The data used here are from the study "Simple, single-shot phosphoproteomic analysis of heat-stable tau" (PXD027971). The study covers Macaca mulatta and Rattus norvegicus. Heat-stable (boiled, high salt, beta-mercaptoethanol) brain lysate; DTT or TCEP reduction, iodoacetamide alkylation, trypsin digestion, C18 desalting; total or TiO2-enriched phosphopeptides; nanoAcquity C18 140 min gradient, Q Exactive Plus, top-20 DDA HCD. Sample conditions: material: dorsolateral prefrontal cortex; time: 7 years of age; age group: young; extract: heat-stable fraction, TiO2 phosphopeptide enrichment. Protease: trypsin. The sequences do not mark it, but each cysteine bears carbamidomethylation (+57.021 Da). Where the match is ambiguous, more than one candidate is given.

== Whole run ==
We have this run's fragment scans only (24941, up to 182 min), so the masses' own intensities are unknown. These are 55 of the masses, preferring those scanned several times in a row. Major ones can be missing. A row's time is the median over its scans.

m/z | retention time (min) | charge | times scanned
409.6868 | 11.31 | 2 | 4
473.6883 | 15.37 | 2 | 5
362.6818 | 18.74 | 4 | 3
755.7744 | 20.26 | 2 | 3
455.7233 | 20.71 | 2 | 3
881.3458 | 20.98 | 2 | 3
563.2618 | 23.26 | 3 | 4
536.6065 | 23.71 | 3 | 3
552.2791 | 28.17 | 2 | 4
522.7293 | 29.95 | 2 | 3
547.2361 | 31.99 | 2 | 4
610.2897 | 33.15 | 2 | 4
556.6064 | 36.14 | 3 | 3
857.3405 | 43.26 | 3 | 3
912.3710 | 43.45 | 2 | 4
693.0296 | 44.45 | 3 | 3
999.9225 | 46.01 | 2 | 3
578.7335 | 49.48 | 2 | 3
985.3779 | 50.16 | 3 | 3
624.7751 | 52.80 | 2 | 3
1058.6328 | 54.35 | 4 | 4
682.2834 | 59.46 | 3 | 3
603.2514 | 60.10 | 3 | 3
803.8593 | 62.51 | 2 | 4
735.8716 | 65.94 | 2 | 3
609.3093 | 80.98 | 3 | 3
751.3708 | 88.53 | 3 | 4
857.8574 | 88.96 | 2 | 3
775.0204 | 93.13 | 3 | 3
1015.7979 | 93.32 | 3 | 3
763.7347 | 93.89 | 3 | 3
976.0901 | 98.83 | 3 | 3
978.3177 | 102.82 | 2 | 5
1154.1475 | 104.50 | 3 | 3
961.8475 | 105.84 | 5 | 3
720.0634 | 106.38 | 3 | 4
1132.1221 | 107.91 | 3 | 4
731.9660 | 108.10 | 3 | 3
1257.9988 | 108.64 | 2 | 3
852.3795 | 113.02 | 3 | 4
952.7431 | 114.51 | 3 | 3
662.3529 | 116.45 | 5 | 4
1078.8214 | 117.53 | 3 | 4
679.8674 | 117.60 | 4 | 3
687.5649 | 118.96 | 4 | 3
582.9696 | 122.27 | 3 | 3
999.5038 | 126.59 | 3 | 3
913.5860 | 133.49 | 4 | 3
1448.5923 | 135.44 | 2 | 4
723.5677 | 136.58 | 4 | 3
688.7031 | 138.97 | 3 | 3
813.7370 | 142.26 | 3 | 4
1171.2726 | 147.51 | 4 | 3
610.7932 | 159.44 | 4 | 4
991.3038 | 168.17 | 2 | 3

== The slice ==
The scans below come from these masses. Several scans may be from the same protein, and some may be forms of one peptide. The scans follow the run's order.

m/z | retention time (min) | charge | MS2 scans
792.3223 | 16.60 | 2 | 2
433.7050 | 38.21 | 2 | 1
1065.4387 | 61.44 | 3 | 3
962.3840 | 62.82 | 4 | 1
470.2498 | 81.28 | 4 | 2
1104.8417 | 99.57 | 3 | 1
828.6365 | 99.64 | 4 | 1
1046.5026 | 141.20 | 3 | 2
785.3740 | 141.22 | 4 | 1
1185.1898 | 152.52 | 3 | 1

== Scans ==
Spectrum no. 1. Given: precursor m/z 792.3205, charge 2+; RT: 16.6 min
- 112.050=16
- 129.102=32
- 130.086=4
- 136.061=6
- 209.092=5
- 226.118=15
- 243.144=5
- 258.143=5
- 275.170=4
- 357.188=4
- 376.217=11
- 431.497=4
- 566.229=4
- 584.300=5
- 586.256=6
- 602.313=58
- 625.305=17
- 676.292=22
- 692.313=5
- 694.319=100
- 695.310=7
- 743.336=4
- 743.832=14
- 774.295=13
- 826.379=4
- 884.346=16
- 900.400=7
Peptide call: NKNNDGGS(+79.97)DPETQK, 99%
Peak identities:
- 112.050=16 (n/a)
- 129.102=32 (y(1)-H2O)
- 130.086=4 (y(1)-NH3)
- 136.061=6 (n/a)
- 209.092=5 (n/a)
- 226.118=15 (b(2)-NH3)
- 243.144=5 (b(2))
- 258.143=5 (y(2)-NH3)
- 275.170=4 (y(2))
- 357.188=4 (b(3))
- 376.217=11 (y(3))
- 431.497=4 (n/a)
- 566.229=4 (n/a)
- 584.300=5 (y(5)-H2O)
- 586.256=6 (b(5))
- 602.313=58 (y(5))
- 625.305=17 (n/a)
- 676.292=22 (n/a)
- 692.313=5 (n/a)
- 694.319=100 (n/a)
- 695.310=7 (n/a)
- 743.336=4 (prec-H3PO4(2+))
- 743.832=14 (n/a)
- 774.295=13 (n/a)
- 826.379=4 (n/a)
- 884.346=16 (y(7))
- 900.400=7 (y(9)-H3PO4)

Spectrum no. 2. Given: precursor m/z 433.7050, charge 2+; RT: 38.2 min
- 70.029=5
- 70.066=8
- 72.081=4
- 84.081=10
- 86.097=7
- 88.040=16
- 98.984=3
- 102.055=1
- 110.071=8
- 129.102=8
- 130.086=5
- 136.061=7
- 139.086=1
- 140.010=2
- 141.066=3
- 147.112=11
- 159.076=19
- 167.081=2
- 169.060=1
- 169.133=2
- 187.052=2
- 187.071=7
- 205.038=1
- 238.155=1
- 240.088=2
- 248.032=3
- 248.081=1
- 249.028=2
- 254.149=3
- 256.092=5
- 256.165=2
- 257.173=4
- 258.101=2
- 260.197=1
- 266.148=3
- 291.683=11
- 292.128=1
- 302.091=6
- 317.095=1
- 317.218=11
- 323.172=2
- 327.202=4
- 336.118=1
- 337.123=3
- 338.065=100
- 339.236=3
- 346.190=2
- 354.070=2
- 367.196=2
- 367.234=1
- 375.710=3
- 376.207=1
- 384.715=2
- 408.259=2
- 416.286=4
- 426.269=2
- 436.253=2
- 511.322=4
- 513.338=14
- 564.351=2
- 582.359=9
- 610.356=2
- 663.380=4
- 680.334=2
Peptide call: DAS(+79.97)PVGLK, 50%; DAS(+79.97)PVGIK, 50%
Peak identities (first sequence):
- 70.029=5 (n/a)
- 70.066=8 (immonium P)
- 72.081=4 (immonium V)
- 84.081=10 (immonium K-NH3)
- 86.097=7 (immonium L/I)
- 88.040=16 (a(1))
- 98.984=3 (n/a)
- 102.055=1 (n/a)
- 110.071=8 (n/a)
- 129.102=8 (y(1)-H2O)
- 130.086=5 (y(1)-NH3)
- 136.061=7 (n/a)
- 139.086=1 (n/a)
- 140.010=2 (n/a)
- 141.066=3 (n/a)
- 147.112=11 (y(1))
- 159.076=19 (a(2))
- 167.081=2 (n/a)
- 169.060=1 (b(2)-H2O)
- 169.133=2 (n/a)
- 187.052=2 (n/a)
- 187.071=7 (b(2))
- 205.038=1 (n/a)
- 238.155=1 (n/a)
- 240.088=2 (n/a)
- 248.032=3 (n/a)
- 248.081=1 (n/a)
- 249.028=2 (n/a)
- 254.149=3 (internal PVG)
- 256.092=5 (b(3)-H3PO4)
- 256.165=2 (n/a)
- 257.173=4 (y(5)(2+))
- 258.101=2 (n/a)
- 260.197=1 (y(2))
- 266.148=3 (n/a)
- 291.683=11 (y(6)-H3PO4(2+))
- 292.128=1 (n/a)
- 302.091=6 (n/a)
- 317.095=1 (n/a)
- 317.218=11 (y(3))
- 323.172=2 (n/a)
- 327.202=4 (y(7)-H3PO4(2+))
- 336.118=1 (n/a)
- 337.123=3 (n/a)
- 338.065=100 (n/a)
- 339.236=3 (n/a)
- 346.190=2 (n/a)
- 354.070=2 (b(3))
- 367.196=2 (n/a)
- 367.234=1 (internal PVGL)
- 375.710=3 (n/a)
- 376.207=1 (n/a)
- 384.715=2 (prec-H3PO4(2+))
- 408.259=2 (n/a)
- 416.286=4 (y(4))
- 426.269=2 (n/a)
- 436.253=2 (n/a)
- 511.322=4 (n/a)
- 513.338=14 (y(5))
- 564.351=2 (n/a)
- 582.359=9 (y(6)-H3PO4)
- 610.356=2 (n/a)
- 663.380=4 (n/a)
- 680.334=2 (y(6))

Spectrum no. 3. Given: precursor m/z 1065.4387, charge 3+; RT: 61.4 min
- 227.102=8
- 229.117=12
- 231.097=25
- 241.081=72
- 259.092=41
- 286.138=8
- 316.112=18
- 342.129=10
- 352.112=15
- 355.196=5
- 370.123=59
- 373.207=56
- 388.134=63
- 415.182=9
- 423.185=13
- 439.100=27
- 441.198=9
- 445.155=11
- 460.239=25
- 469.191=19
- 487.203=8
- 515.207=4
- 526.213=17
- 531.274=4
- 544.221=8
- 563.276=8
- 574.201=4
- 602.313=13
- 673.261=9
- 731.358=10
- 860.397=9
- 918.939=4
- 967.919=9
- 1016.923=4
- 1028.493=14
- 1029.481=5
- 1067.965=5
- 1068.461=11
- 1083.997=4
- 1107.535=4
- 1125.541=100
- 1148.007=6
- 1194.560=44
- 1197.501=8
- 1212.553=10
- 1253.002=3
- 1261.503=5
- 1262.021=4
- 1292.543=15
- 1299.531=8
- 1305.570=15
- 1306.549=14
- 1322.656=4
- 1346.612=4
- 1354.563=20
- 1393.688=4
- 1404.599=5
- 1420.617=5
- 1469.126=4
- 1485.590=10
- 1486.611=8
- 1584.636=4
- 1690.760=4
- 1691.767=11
Peptide call: EEEVGEEEEAEGGEEAAKS(+79.97)PPAEEAASPEK, 99%
Peak identities:
- 227.102=8 (internal PE)
- 229.117=12 (internal EV)
- 231.097=25 (a(2))
- 241.081=72 (b(2)-H2O)
- 259.092=41 (b(2))
- 286.138=8 (internal EVG)
- 316.112=18 (internal GEE)
- 342.129=10 (n/a)
- 352.112=15 (n/a)
- 355.196=5 (y(3)-H2O)
- 370.123=59 (b(3)-H2O)
- 373.207=56 (y(3))
- 388.134=63 (b(3))
- 415.182=9 (internal EEVG)
- 423.185=13 (n/a)
- 439.100=27 (n/a)
- 441.198=9 (n/a)
- 445.155=11 (internal GEEE)
- 460.239=25 (y(4))
- 469.191=19 (b(4)-H2O)
- 487.203=8 (b(4))
- 515.207=4 (n/a)
- 526.213=17 (b(5)-H2O)
- 531.274=4 (y(5))
- 544.221=8 (b(5))
- 563.276=8 (y(11)(2+))
- 574.201=4 (n/a)
- 602.313=13 (y(6))
- 673.261=9 (b(6))
- 731.358=10 (y(7))
- 860.397=9 (y(8))
- 918.939=4 (y(19)-H3PO4(2+))
- 967.919=9 (y(19)(2+))
- 1016.923=4 (n/a)
- 1028.493=14 (y(10))
- 1029.481=5 (n/a)
- 1067.965=5 (y(21)(2+))
- 1068.461=11 (y(21)(2+) M+1)
- 1083.997=4 (n/a)
- 1107.535=4 (y(11)-H2O)
- 1125.541=100 (y(11))
- 1148.007=6 (y(23)-H3PO4(2+))
- 1194.560=44 (y(12)-H3PO4)
- 1197.501=8 (n/a)
- 1212.553=10 (y(24)-H3PO4(2+))
- 1253.002=3 (y(24)-NH3(2+))
- 1261.503=5 (y(24)(2+))
- 1262.021=4 (n/a)
- 1292.543=15 (y(12))
- 1299.531=8 (n/a)
- 1305.570=15 (y(26)-H3PO4(2+))
- 1306.549=14 (n/a)
- 1322.656=4 (y(13)-H3PO4)
- 1346.612=4 (n/a)
- 1354.563=20 (y(26)(2+))
- 1393.688=4 (y(14)-H3PO4)
- 1404.599=5 (n/a)
- 1420.617=5 (y(13))
- 1469.126=4 (n/a)
- 1485.590=10 (n/a)
- 1486.611=8 (n/a)
- 1584.636=4 (n/a)
- 1690.760=4 (n/a)
- 1691.767=11 (y(16))

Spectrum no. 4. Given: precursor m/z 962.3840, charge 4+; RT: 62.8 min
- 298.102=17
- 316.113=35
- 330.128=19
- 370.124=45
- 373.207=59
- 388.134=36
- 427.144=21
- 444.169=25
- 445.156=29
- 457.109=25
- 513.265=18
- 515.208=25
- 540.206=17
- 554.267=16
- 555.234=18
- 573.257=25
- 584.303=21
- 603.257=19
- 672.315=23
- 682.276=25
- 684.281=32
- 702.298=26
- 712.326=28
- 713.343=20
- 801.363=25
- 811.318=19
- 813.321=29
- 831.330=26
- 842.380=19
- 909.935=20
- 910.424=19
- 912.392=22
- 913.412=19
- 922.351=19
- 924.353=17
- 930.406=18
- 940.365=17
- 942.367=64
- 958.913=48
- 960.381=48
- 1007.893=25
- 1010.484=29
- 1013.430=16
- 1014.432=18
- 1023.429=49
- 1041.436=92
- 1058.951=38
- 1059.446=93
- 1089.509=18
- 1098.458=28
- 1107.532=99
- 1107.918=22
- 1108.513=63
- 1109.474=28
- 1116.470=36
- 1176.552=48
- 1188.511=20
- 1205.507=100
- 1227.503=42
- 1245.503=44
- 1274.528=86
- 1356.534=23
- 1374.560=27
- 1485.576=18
Peptide call: EEEGKEEEVGEEEEAEGGEEAAKS(+79.97)PPAEEAAS(+79.97)PEK, 99%
Peak identities:
- 298.102=17 (internal EEG-H2O)
- 316.113=35 (internal EEG)
- 330.128=19 (internal EEA)
- 370.124=45 (b(3)-H2O)
- 373.207=59 (y(3))
- 388.134=36 (b(3))
- 427.144=21 (b(4)-H2O)
- 444.169=25 (n/a)
- 445.156=29 (b(4))
- 457.109=25 (n/a)
- 513.265=18 (y(5)-H3PO4)
- 515.208=25 (n/a)
- 540.206=17 (y(4))
- 554.267=16 (y(11)-H3PO4(2+))
- 555.234=18 (b(5)-H2O)
- 573.257=25 (b(5))
- 584.303=21 (y(6)-H3PO4)
- 603.257=19 (y(11)(2+))
- 672.315=23 (n/a)
- 682.276=25 (y(6))
- 684.281=32 (b(6)-H2O)
- 702.298=26 (b(6))
- 712.326=28 (n/a)
- 713.343=20 (y(7)-H3PO4)
- 801.363=25 (n/a)
- 811.318=19 (y(7))
- 813.321=29 (b(7)-H2O)
- 831.330=26 (b(7))
- 842.380=19 (y(8)-H3PO4)
- 909.935=20 (n/a)
- 910.424=19 (n/a)
- 912.392=22 (n/a)
- 913.412=19 (y(9)-H3PO4)
- 922.351=19 (y(8)-H2O)
- 924.353=17 (n/a)
- 930.406=18 (y(18)-H3PO4(2+))
- 940.365=17 (y(8))
- 942.367=64 (b(8)-H2O)
- 958.913=48 (y(19)-H3PO4(2+))
- 960.381=48 (b(8))
- 1007.893=25 (y(19)(2+))
- 1010.484=29 (y(10)-H3PO4)
- 1013.430=16 (n/a)
- 1014.432=18 (n/a)
- 1023.429=49 (y(20)-H3PO4(2+))
- 1041.436=92 (b(9)-H2O)
- 1058.951=38 (y(21)-H3PO4(2+))
- 1059.446=93 (b(9))
- 1089.509=18 (n/a)
- 1098.458=28 (b(10)-H2O)
- 1107.532=99 (y(11)-H3PO4)
- 1107.918=22 (n/a)
- 1108.513=63 (n/a)
- 1109.474=28 (n/a)
- 1116.470=36 (b(10))
- 1176.552=48 (n/a)
- 1188.511=20 (n/a)
- 1205.507=100 (y(11))
- 1227.503=42 (b(11)-H2O)
- 1245.503=44 (b(11))
- 1274.528=86 (y(12)-H3PO4)
- 1356.534=23 (b(12)-H2O)
- 1374.560=27 (b(12))
- 1485.576=18 (b(13)-H2O)

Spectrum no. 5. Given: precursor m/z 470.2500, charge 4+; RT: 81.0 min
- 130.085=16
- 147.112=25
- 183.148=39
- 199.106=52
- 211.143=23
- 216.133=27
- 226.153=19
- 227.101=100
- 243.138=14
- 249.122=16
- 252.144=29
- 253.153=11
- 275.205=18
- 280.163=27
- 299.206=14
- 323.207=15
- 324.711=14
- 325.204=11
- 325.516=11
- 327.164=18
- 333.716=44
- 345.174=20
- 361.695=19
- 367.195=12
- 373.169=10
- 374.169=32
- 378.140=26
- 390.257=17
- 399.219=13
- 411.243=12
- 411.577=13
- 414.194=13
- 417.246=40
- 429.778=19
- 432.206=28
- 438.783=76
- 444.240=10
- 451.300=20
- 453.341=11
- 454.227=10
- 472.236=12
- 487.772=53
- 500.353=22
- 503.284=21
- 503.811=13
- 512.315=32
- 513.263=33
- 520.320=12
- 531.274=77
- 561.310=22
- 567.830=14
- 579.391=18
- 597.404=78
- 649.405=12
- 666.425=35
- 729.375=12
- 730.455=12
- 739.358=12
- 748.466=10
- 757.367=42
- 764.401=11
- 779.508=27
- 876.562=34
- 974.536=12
Peptide call: no peptide assigned

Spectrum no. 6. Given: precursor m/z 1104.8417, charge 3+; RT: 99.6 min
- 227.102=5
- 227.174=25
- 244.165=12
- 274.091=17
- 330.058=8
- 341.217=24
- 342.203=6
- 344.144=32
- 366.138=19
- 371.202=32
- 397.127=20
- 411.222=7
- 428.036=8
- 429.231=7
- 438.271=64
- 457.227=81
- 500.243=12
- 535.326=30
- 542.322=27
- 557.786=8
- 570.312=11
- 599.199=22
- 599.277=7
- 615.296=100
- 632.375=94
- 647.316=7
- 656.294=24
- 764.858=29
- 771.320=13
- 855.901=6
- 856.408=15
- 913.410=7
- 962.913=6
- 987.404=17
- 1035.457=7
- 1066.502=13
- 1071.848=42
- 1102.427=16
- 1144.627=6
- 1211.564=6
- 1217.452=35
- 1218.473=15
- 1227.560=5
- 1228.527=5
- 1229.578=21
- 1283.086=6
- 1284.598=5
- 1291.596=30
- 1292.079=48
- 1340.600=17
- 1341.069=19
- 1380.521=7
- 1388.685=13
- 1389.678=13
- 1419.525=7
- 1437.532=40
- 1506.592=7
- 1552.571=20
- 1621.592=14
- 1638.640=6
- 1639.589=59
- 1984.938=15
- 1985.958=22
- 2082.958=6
Peptide call: RVDEFPVRDDPSDVT(+79.97)DEDEALAQPPPPPK as its M+1 isotope, 50%; RVDEFPVRDDPSDVT(+79.97)DEDEALAQ(+0.98)PPPPPK, 40%; RVDEFPVRDDPS(+79.97)DVTDEDEALAQPPPPPK as its M+1 isotope, 5%
Peak identities (first sequence):
- 227.102=5 (n/a)
- 227.174=25 (n/a)
- 244.165=12 (y(2))
- 274.091=17 (n/a)
- 330.058=8 (n/a)
- 341.217=24 (y(3))
- 342.203=6 (n/a)
- 344.144=32 (internal VDE)
- 366.138=19 (n/a)
- 371.202=32 (b(3))
- 397.127=20 (n/a)
- 411.222=7 (n/a)
- 428.036=8 (n/a)
- 429.231=7 (n/a)
- 438.271=64 (y(4))
- 457.227=81 (n/a)
- 500.243=12 (b(4))
- 535.326=30 (y(5))
- 542.322=27 (n/a)
- 557.786=8 (b(9)(2+))
- 570.312=11 (n/a)
- 599.199=22 (n/a)
- 599.277=7 (n/a)
- 615.296=100 (b(10)(2+))
- 632.375=94 (y(6))
- 647.316=7 (b(5))
- 656.294=24 (n/a)
- 764.858=29 (b(13)(2+))
- 771.320=13 (n/a)
- 855.901=6 (b(15)-H3PO4(2+))
- 856.408=15 (b(15)-H3PO4(2+) M+1)
- 913.410=7 (b(16)-H3PO4(2+))
- 962.913=6 (n/a)
- 987.404=17 (n/a)
- 1035.457=7 (b(18)-H3PO4(2+))
- 1066.502=13 (n/a)
- 1071.848=42 (prec-H3PO4(3+))
- 1102.427=16 (n/a)
- 1144.627=6 (y(11))
- 1211.564=6 (b(10)-H2O)
- 1217.452=35 (n/a)
- 1218.473=15 (n/a)
- 1227.560=5 (b(22)-H3PO4(2+))
- 1228.527=5 (n/a)
- 1229.578=21 (b(10))
- 1283.086=6 (n/a)
- 1284.598=5 (y(23)(2+))
- 1291.596=30 (b(23)-H3PO4(2+))
- 1292.079=48 (n/a)
- 1340.600=17 (b(23)(2+))
- 1341.069=19 (n/a)
- 1380.521=7 (n/a)
- 1388.685=13 (y(13))
- 1389.678=13 (y(13) M+1)
- 1419.525=7 (n/a)
- 1437.532=40 (n/a)
- 1506.592=7 (n/a)
- 1552.571=20 (n/a)
- 1621.592=14 (n/a)
- 1638.640=6 (n/a)
- 1639.589=59 (n/a)
- 1984.938=15 (y(19)-H3PO4)
- 1985.958=22 (y(19)-H3PO4 M+1)
- 2082.958=6 (y(19))

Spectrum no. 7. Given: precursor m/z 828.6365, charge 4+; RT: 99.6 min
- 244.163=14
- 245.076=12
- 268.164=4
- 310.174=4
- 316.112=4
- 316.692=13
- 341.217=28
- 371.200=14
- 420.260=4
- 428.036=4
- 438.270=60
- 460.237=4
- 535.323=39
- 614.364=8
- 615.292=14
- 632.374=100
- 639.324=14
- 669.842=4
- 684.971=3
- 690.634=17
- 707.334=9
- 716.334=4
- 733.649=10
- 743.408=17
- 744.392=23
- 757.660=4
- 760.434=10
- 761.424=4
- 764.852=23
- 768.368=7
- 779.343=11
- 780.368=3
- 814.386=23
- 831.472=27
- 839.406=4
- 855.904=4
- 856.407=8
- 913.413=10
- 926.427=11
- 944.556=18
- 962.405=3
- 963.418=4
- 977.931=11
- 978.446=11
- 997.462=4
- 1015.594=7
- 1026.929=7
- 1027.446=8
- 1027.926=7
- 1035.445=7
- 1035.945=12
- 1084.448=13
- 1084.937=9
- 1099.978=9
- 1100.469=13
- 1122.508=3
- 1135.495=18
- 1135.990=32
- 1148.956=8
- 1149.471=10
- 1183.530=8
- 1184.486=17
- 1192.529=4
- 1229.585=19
Peptide call: RVDEFPVRDDPSDVT(+79.97)DEDEALAQPPPPPK, 98%
Peak identities:
- 244.163=14 (y(2))
- 245.076=12 (internal DE)
- 268.164=4 (y(5)(2+))
- 310.174=4 (n/a)
- 316.112=4 (internal DEA)
- 316.692=13 (y(6)(2+))
- 341.217=28 (y(3))
- 371.200=14 (b(3))
- 420.260=4 (y(4)-H2O)
- 428.036=4 (n/a)
- 438.270=60 (y(4))
- 460.237=4 (n/a)
- 535.323=39 (y(5))
- 614.364=8 (n/a)
- 615.292=14 (b(10)(2+))
- 632.374=100 (y(6))
- 639.324=14 (n/a)
- 669.842=4 (n/a)
- 684.971=3 (n/a)
- 690.634=17 (n/a)
- 707.334=9 (b(12)(2+))
- 716.334=4 (n/a)
- 733.649=10 (n/a)
- 743.408=17 (y(7)-NH3)
- 744.392=23 (n/a)
- 757.660=4 (n/a)
- 760.434=10 (y(7))
- 761.424=4 (n/a)
- 764.852=23 (b(13)(2+))
- 768.368=7 (n/a)
- 779.343=11 (n/a)
- 780.368=3 (n/a)
- 814.386=23 (b(14)(2+))
- 831.472=27 (y(8))
- 839.406=4 (n/a)
- 855.904=4 (b(15)-H3PO4(2+))
- 856.407=8 (n/a)
- 913.413=10 (b(16)-H3PO4(2+))
- 926.427=11 (n/a)
- 944.556=18 (y(9))
- 962.405=3 (b(16)(2+))
- 963.418=4 (n/a)
- 977.931=11 (b(17)-H3PO4(2+))
- 978.446=11 (n/a)
- 997.462=4 (n/a)
- 1015.594=7 (y(10))
- 1026.929=7 (b(17)(2+))
- 1027.446=8 (n/a)
- 1027.926=7 (n/a)
- 1035.445=7 (b(18)-H3PO4(2+))
- 1035.945=12 (b(18)-H3PO4(2+) M+1)
- 1084.448=13 (b(18)(2+))
- 1084.937=9 (n/a)
- 1099.978=9 (b(19)-H3PO4(2+))
- 1100.469=13 (n/a)
- 1122.508=3 (n/a)
- 1135.495=18 (b(20)-H3PO4(2+))
- 1135.990=32 (b(20)-H3PO4(2+) M+1)
- 1148.956=8 (b(19)(2+))
- 1149.471=10 (n/a)
- 1183.530=8 (n/a)
- 1184.486=17 (b(20)(2+))
- 1192.529=4 (n/a)
- 1229.585=19 (b(10))

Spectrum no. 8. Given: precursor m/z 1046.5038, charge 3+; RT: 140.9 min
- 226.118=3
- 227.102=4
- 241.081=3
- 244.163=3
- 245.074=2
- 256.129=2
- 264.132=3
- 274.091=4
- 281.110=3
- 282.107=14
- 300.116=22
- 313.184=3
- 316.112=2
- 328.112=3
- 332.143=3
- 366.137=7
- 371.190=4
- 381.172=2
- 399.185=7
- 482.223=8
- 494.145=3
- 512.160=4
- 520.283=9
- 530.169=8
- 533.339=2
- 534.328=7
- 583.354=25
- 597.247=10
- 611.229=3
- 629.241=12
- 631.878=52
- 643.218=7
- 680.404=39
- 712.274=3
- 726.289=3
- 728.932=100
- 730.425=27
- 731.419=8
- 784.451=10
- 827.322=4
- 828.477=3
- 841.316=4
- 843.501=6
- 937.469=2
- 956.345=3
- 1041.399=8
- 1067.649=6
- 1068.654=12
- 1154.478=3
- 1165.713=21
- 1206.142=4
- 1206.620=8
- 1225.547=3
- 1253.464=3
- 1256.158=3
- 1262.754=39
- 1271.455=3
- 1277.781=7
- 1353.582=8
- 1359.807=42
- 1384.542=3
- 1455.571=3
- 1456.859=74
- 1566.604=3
Peptide call: DDPSDVT(+79.97)DEDEALAQPPPPPKLPLPTFR, 90%
Peak identities:
- 226.118=3 (internal QP)
- 227.102=4 (n/a)
- 241.081=3 (n/a)
- 244.163=3 (n/a)
- 245.074=2 (internal DE)
- 256.129=2 (n/a)
- 264.132=3 (n/a)
- 274.091=4 (n/a)
- 281.110=3 (n/a)
- 282.107=14 (n/a)
- 300.116=22 (a(3))
- 313.184=3 (internal LAQ)
- 316.112=2 (internal DEA)
- 328.112=3 (b(3))
- 332.143=3 (n/a)
- 366.137=7 (n/a)
- 371.190=4 (n/a)
- 381.172=2 (n/a)
- 399.185=7 (internal PSDV)
- 482.223=8 (n/a)
- 494.145=3 (n/a)
- 512.160=4 (b(5)-H2O)
- 520.283=9 (y(4))
- 530.169=8 (b(5))
- 533.339=2 (internal PPPKL)
- 534.328=7 (n/a)
- 583.354=25 (y(10)(2+))
- 597.247=10 (n/a)
- 611.229=3 (b(6)-H2O)
- 629.241=12 (b(6))
- 631.878=52 (y(11)(2+))
- 643.218=7 (n/a)
- 680.404=39 (y(12)(2+))
- 712.274=3 (b(7)-H3PO4)
- 726.289=3 (n/a)
- 728.932=100 (y(13)(2+))
- 730.425=27 (y(6))
- 731.419=8 (n/a)
- 784.451=10 (y(14)-NH3(2+))
- 827.322=4 (n/a)
- 828.477=3 (y(15)(2+))
- 841.316=4 (n/a)
- 843.501=6 (y(7))
- 937.469=2 (n/a)
- 956.345=3 (b(9)-H3PO4)
- 1041.399=8 (n/a)
- 1067.649=6 (n/a)
- 1068.654=12 (y(9))
- 1154.478=3 (n/a)
- 1165.713=21 (y(10))
- 1206.142=4 (y(22)-H3PO4(2+))
- 1206.620=8 (n/a)
- 1225.547=3 (n/a)
- 1253.464=3 (n/a)
- 1256.158=3 (n/a)
- 1262.754=39 (y(11))
- 1271.455=3 (b(12)-H3PO4)
- 1277.781=7 (n/a)
- 1353.582=8 (n/a)
- 1359.807=42 (y(12))
- 1384.542=3 (b(13)-H3PO4)
- 1455.571=3 (b(14)-H3PO4)
- 1456.859=74 (y(13))
- 1566.604=3 (n/a)

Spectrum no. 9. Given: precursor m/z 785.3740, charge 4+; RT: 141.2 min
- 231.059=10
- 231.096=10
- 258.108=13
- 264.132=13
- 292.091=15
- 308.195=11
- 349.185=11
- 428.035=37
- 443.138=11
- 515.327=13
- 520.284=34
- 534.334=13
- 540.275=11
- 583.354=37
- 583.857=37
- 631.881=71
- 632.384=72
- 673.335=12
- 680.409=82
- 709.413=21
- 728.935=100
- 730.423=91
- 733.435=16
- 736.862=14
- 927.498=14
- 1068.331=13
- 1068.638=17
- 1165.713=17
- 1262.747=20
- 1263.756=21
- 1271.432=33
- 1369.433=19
Peptide call: DDPS(+79.97)DVTDEDEALAQPPPPPKLPLPTFR as its M+1 isotope, 60%; DDPSDVT(+79.97)DEDEALAQPPPPPKLPLPTFR as its M+1 isotope, 30%
Peak identities (first sequence):
- 231.059=10 (b(2))
- 231.096=10 (n/a)
- 258.108=13 (n/a)
- 264.132=13 (n/a)
- 292.091=15 (n/a)
- 308.195=11 (internal PLP)
- 349.185=11 (n/a)
- 428.035=37 (n/a)
- 443.138=11 (n/a)
- 515.327=13 (n/a)
- 520.284=34 (y(4))
- 534.334=13 (n/a)
- 540.275=11 (n/a)
- 583.354=37 (y(10)(2+))
- 583.857=37 (y(10)(2+) M+1)
- 631.881=71 (y(11)(2+))
- 632.384=72 (y(11)(2+) M+1)
- 673.335=12 (n/a)
- 680.409=82 (y(12)(2+))
- 709.413=21 (n/a)
- 728.935=100 (y(13)(2+))
- 730.423=91 (y(6))
- 733.435=16 (n/a)
- 736.862=14 (n/a)
- 927.498=14 (n/a)
- 1068.331=13 (n/a)
- 1068.638=17 (y(9))
- 1165.713=17 (y(10))
- 1262.747=20 (y(11))
- 1263.756=21 (y(11) M+1)
- 1271.432=33 (b(12)-H3PO4)
- 1369.433=19 (b(12))

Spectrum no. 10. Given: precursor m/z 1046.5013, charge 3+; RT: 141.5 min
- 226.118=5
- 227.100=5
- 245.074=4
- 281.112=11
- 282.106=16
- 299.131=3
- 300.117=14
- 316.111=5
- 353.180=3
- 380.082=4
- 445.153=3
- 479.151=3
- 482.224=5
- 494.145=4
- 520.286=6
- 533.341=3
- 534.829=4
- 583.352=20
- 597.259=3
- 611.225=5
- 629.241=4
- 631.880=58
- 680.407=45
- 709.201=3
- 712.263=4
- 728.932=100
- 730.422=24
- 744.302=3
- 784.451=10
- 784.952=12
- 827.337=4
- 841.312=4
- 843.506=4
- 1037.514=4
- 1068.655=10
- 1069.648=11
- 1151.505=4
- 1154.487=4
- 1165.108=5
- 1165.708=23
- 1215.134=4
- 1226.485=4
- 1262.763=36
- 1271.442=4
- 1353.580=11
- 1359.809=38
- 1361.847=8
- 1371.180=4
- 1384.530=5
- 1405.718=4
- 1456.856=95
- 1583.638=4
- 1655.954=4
The same precursor as scan 8. A modification may sit on another residue here, which would move the fragments between the two sites. Shared peaks include scan 8's y(10), y(10)(2+), y(11), y(11)(2+), y(12), y(12)(2+), y(13) and y(13)(2+).
Peptide call: DDPS(+79.97)DVTDEDEALAQPPPPPKLPLPTFR, 90%
Peak identities:
- 226.118=5 (internal QP)
- 227.100=5 (n/a)
- 245.074=4 (internal DE)
- 281.112=11 (n/a)
- 282.106=16 (n/a)
- 299.131=3 (n/a)
- 300.117=14 (a(3))
- 316.111=5 (internal DEA)
- 353.180=3 (n/a)
- 380.082=4 (internal DPS(+79.97))
- 445.153=3 (internal EDEA)
- 479.151=3 (internal PS(+79.97)DV)
- 482.224=5 (n/a)
- 494.145=4 (n/a)
- 520.286=6 (y(4))
- 533.341=3 (internal PPPKL)
- 534.829=4 (y(9)(2+))
- 583.352=20 (y(10)(2+))
- 597.259=3 (n/a)
- 611.225=5 (b(6)-H3PO4)
- 629.241=4 (n/a)
- 631.880=58 (y(11)(2+))
- 680.407=45 (y(12)(2+))
- 709.201=3 (b(6))
- 712.263=4 (n/a)
- 728.932=100 (y(13)(2+))
- 730.422=24 (y(6))
- 744.302=3 (n/a)
- 784.451=10 (y(14)-NH3(2+))
- 784.952=12 (y(14)-NH3(2+) M+1)
- 827.337=4 (n/a)
- 841.312=4 (n/a)
- 843.506=4 (y(7))
- 1037.514=4 (n/a)
- 1068.655=10 (y(9))
- 1069.648=11 (n/a)
- 1151.505=4 (n/a)
- 1154.487=4 (n/a)
- 1165.108=5 (n/a)
- 1165.708=23 (y(10))
- 1215.134=4 (y(22)(2+))
- 1226.485=4 (n/a)
- 1262.763=36 (y(11))
- 1271.442=4 (b(12)-H3PO4)
- 1353.580=11 (n/a)
- 1359.809=38 (y(12))
- 1361.847=8 (n/a)
- 1371.180=4 (n/a)
- 1384.530=5 (b(13)-H3PO4)
- 1405.718=4 (n/a)
- 1456.856=95 (y(13))
- 1583.638=4 (b(15)-H3PO4)
- 1655.954=4 (y(15))

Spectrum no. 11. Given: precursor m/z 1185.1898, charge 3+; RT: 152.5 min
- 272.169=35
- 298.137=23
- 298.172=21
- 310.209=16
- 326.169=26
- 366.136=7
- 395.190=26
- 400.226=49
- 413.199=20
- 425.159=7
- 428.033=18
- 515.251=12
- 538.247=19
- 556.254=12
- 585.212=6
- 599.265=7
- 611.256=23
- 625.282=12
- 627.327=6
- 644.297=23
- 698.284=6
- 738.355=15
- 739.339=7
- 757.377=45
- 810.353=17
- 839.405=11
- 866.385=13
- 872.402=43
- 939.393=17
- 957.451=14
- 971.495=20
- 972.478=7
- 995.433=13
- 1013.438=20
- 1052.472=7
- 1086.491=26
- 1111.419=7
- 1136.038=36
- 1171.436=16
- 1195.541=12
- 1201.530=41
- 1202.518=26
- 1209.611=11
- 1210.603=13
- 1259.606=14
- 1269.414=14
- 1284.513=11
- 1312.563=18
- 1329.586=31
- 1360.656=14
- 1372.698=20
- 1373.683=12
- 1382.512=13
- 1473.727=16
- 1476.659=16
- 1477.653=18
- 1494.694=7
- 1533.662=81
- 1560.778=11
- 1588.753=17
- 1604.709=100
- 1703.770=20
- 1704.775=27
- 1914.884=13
Peptide call: AAQQDS(+79.97)DSDAEALGSNPLVAGFQDDVDLEDQPR, 60%; AAQQDSDS(+79.97)DAEALGSNPLVAGFQDDVDLEDQPR, 35%
Peak identities (first sequence):
- 272.169=35 (y(2))
- 298.137=23 (n/a)
- 298.172=21 (n/a)
- 310.209=16 (internal PLV)
- 326.169=26 (n/a)
- 366.136=7 (n/a)
- 395.190=26 (n/a)
- 400.226=49 (y(3))
- 413.199=20 (n/a)
- 425.159=7 (n/a)
- 428.033=18 (n/a)
- 515.251=12 (y(4))
- 538.247=19 (n/a)
- 556.254=12 (n/a)
- 585.212=6 (n/a)
- 599.265=7 (n/a)
- 611.256=23 (n/a)
- 625.282=12 (n/a)
- 627.327=6 (n/a)
- 644.297=23 (y(5))
- 698.284=6 (b(7)-H3PO4)
- 738.355=15 (n/a)
- 739.339=7 (n/a)
- 757.377=45 (y(6))
- 810.353=17 (n/a)
- 839.405=11 (n/a)
- 866.385=13 (n/a)
- 872.402=43 (y(7))
- 939.393=17 (n/a)
- 957.451=14 (y(17)(2+))
- 971.495=20 (n/a)
- 972.478=7 (n/a)
- 995.433=13 (n/a)
- 1013.438=20 (n/a)
- 1052.472=7 (n/a)
- 1086.491=26 (y(9))
- 1111.419=7 (n/a)
- 1136.038=36 (n/a)
- 1171.436=16 (b(12)-H3PO4)
- 1195.541=12 (n/a)
- 1201.530=41 (y(10))
- 1202.518=26 (n/a)
- 1209.611=11 (n/a)
- 1210.603=13 (n/a)
- 1259.606=14 (n/a)
- 1269.414=14 (b(12))
- 1284.513=11 (b(13)-H3PO4)
- 1312.563=18 (y(11)-NH3)
- 1329.586=31 (y(11))
- 1360.656=14 (n/a)
- 1372.698=20 (n/a)
- 1373.683=12 (n/a)
- 1382.512=13 (b(13))
- 1473.727=16 (n/a)
- 1476.659=16 (y(12))
- 1477.653=18 (y(12) M+1)
- 1494.694=7 (n/a)
- 1533.662=81 (y(13))
- 1560.778=11 (n/a)
- 1588.753=17 (n/a)
- 1604.709=100 (y(14))
- 1703.770=20 (y(15))
- 1704.775=27 (y(15) M+1)
- 1914.884=13 (n/a)

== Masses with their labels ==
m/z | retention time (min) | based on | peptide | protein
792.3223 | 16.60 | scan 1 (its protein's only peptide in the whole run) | NKNNDGGS(+79.97)DPETQK | WBP4 (rests on one peptide)
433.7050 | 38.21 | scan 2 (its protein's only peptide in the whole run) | DAS(+79.97)PVGLK (I or L uncertain) | Cacng4 (rests on one peptide)
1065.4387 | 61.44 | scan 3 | EEEVGEEEEAEGGEEAAKS(+79.97)PPAEEAASPEK | a variant or close relative of NEFH
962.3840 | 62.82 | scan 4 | EEEGKEEEVGEEEEAEGGEEAAKS(+79.97)PPAEEAAS(+79.97)PEK | a variant or close relative of NEFH
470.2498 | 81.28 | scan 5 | not assigned | -
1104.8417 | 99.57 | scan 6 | RVDEFPVRDDPSDVT(+79.97)DEDEALAQPPPPPK as its M+1 isotope (modification uncertain) | C9orf86
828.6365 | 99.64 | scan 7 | RVDEFPVRDDPSDVT(+79.97)DEDEALAQPPPPPK | C9orf86
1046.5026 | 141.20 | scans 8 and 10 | DDPSDVT(+79.97)DEDEALAQPPPPPKLPLPTFR | C9orf86
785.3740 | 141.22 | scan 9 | DDPS(+79.97)DVTDEDEALAQPPPPPKLPLPTFR as its M+1 isotope (site uncertain) | C9orf86
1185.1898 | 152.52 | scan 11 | AAQQDS(+79.97)DSDAEALGSNPLVAGFQDDVDLEDQPR (site uncertain) | C9orf86

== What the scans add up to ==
- Scans 3 and 4: 2 peptides of Neurofilament heavy polypeptide (NEFH, A0A5F7ZGF5) or of its close relatives.
- Scans 6, 7, 8, 9, 10 and 11: 3 peptides of Rab-like protein 6 (C9orf86, I0FT90). These scans cover residues 420-452 and 585-620 of its 728 residues.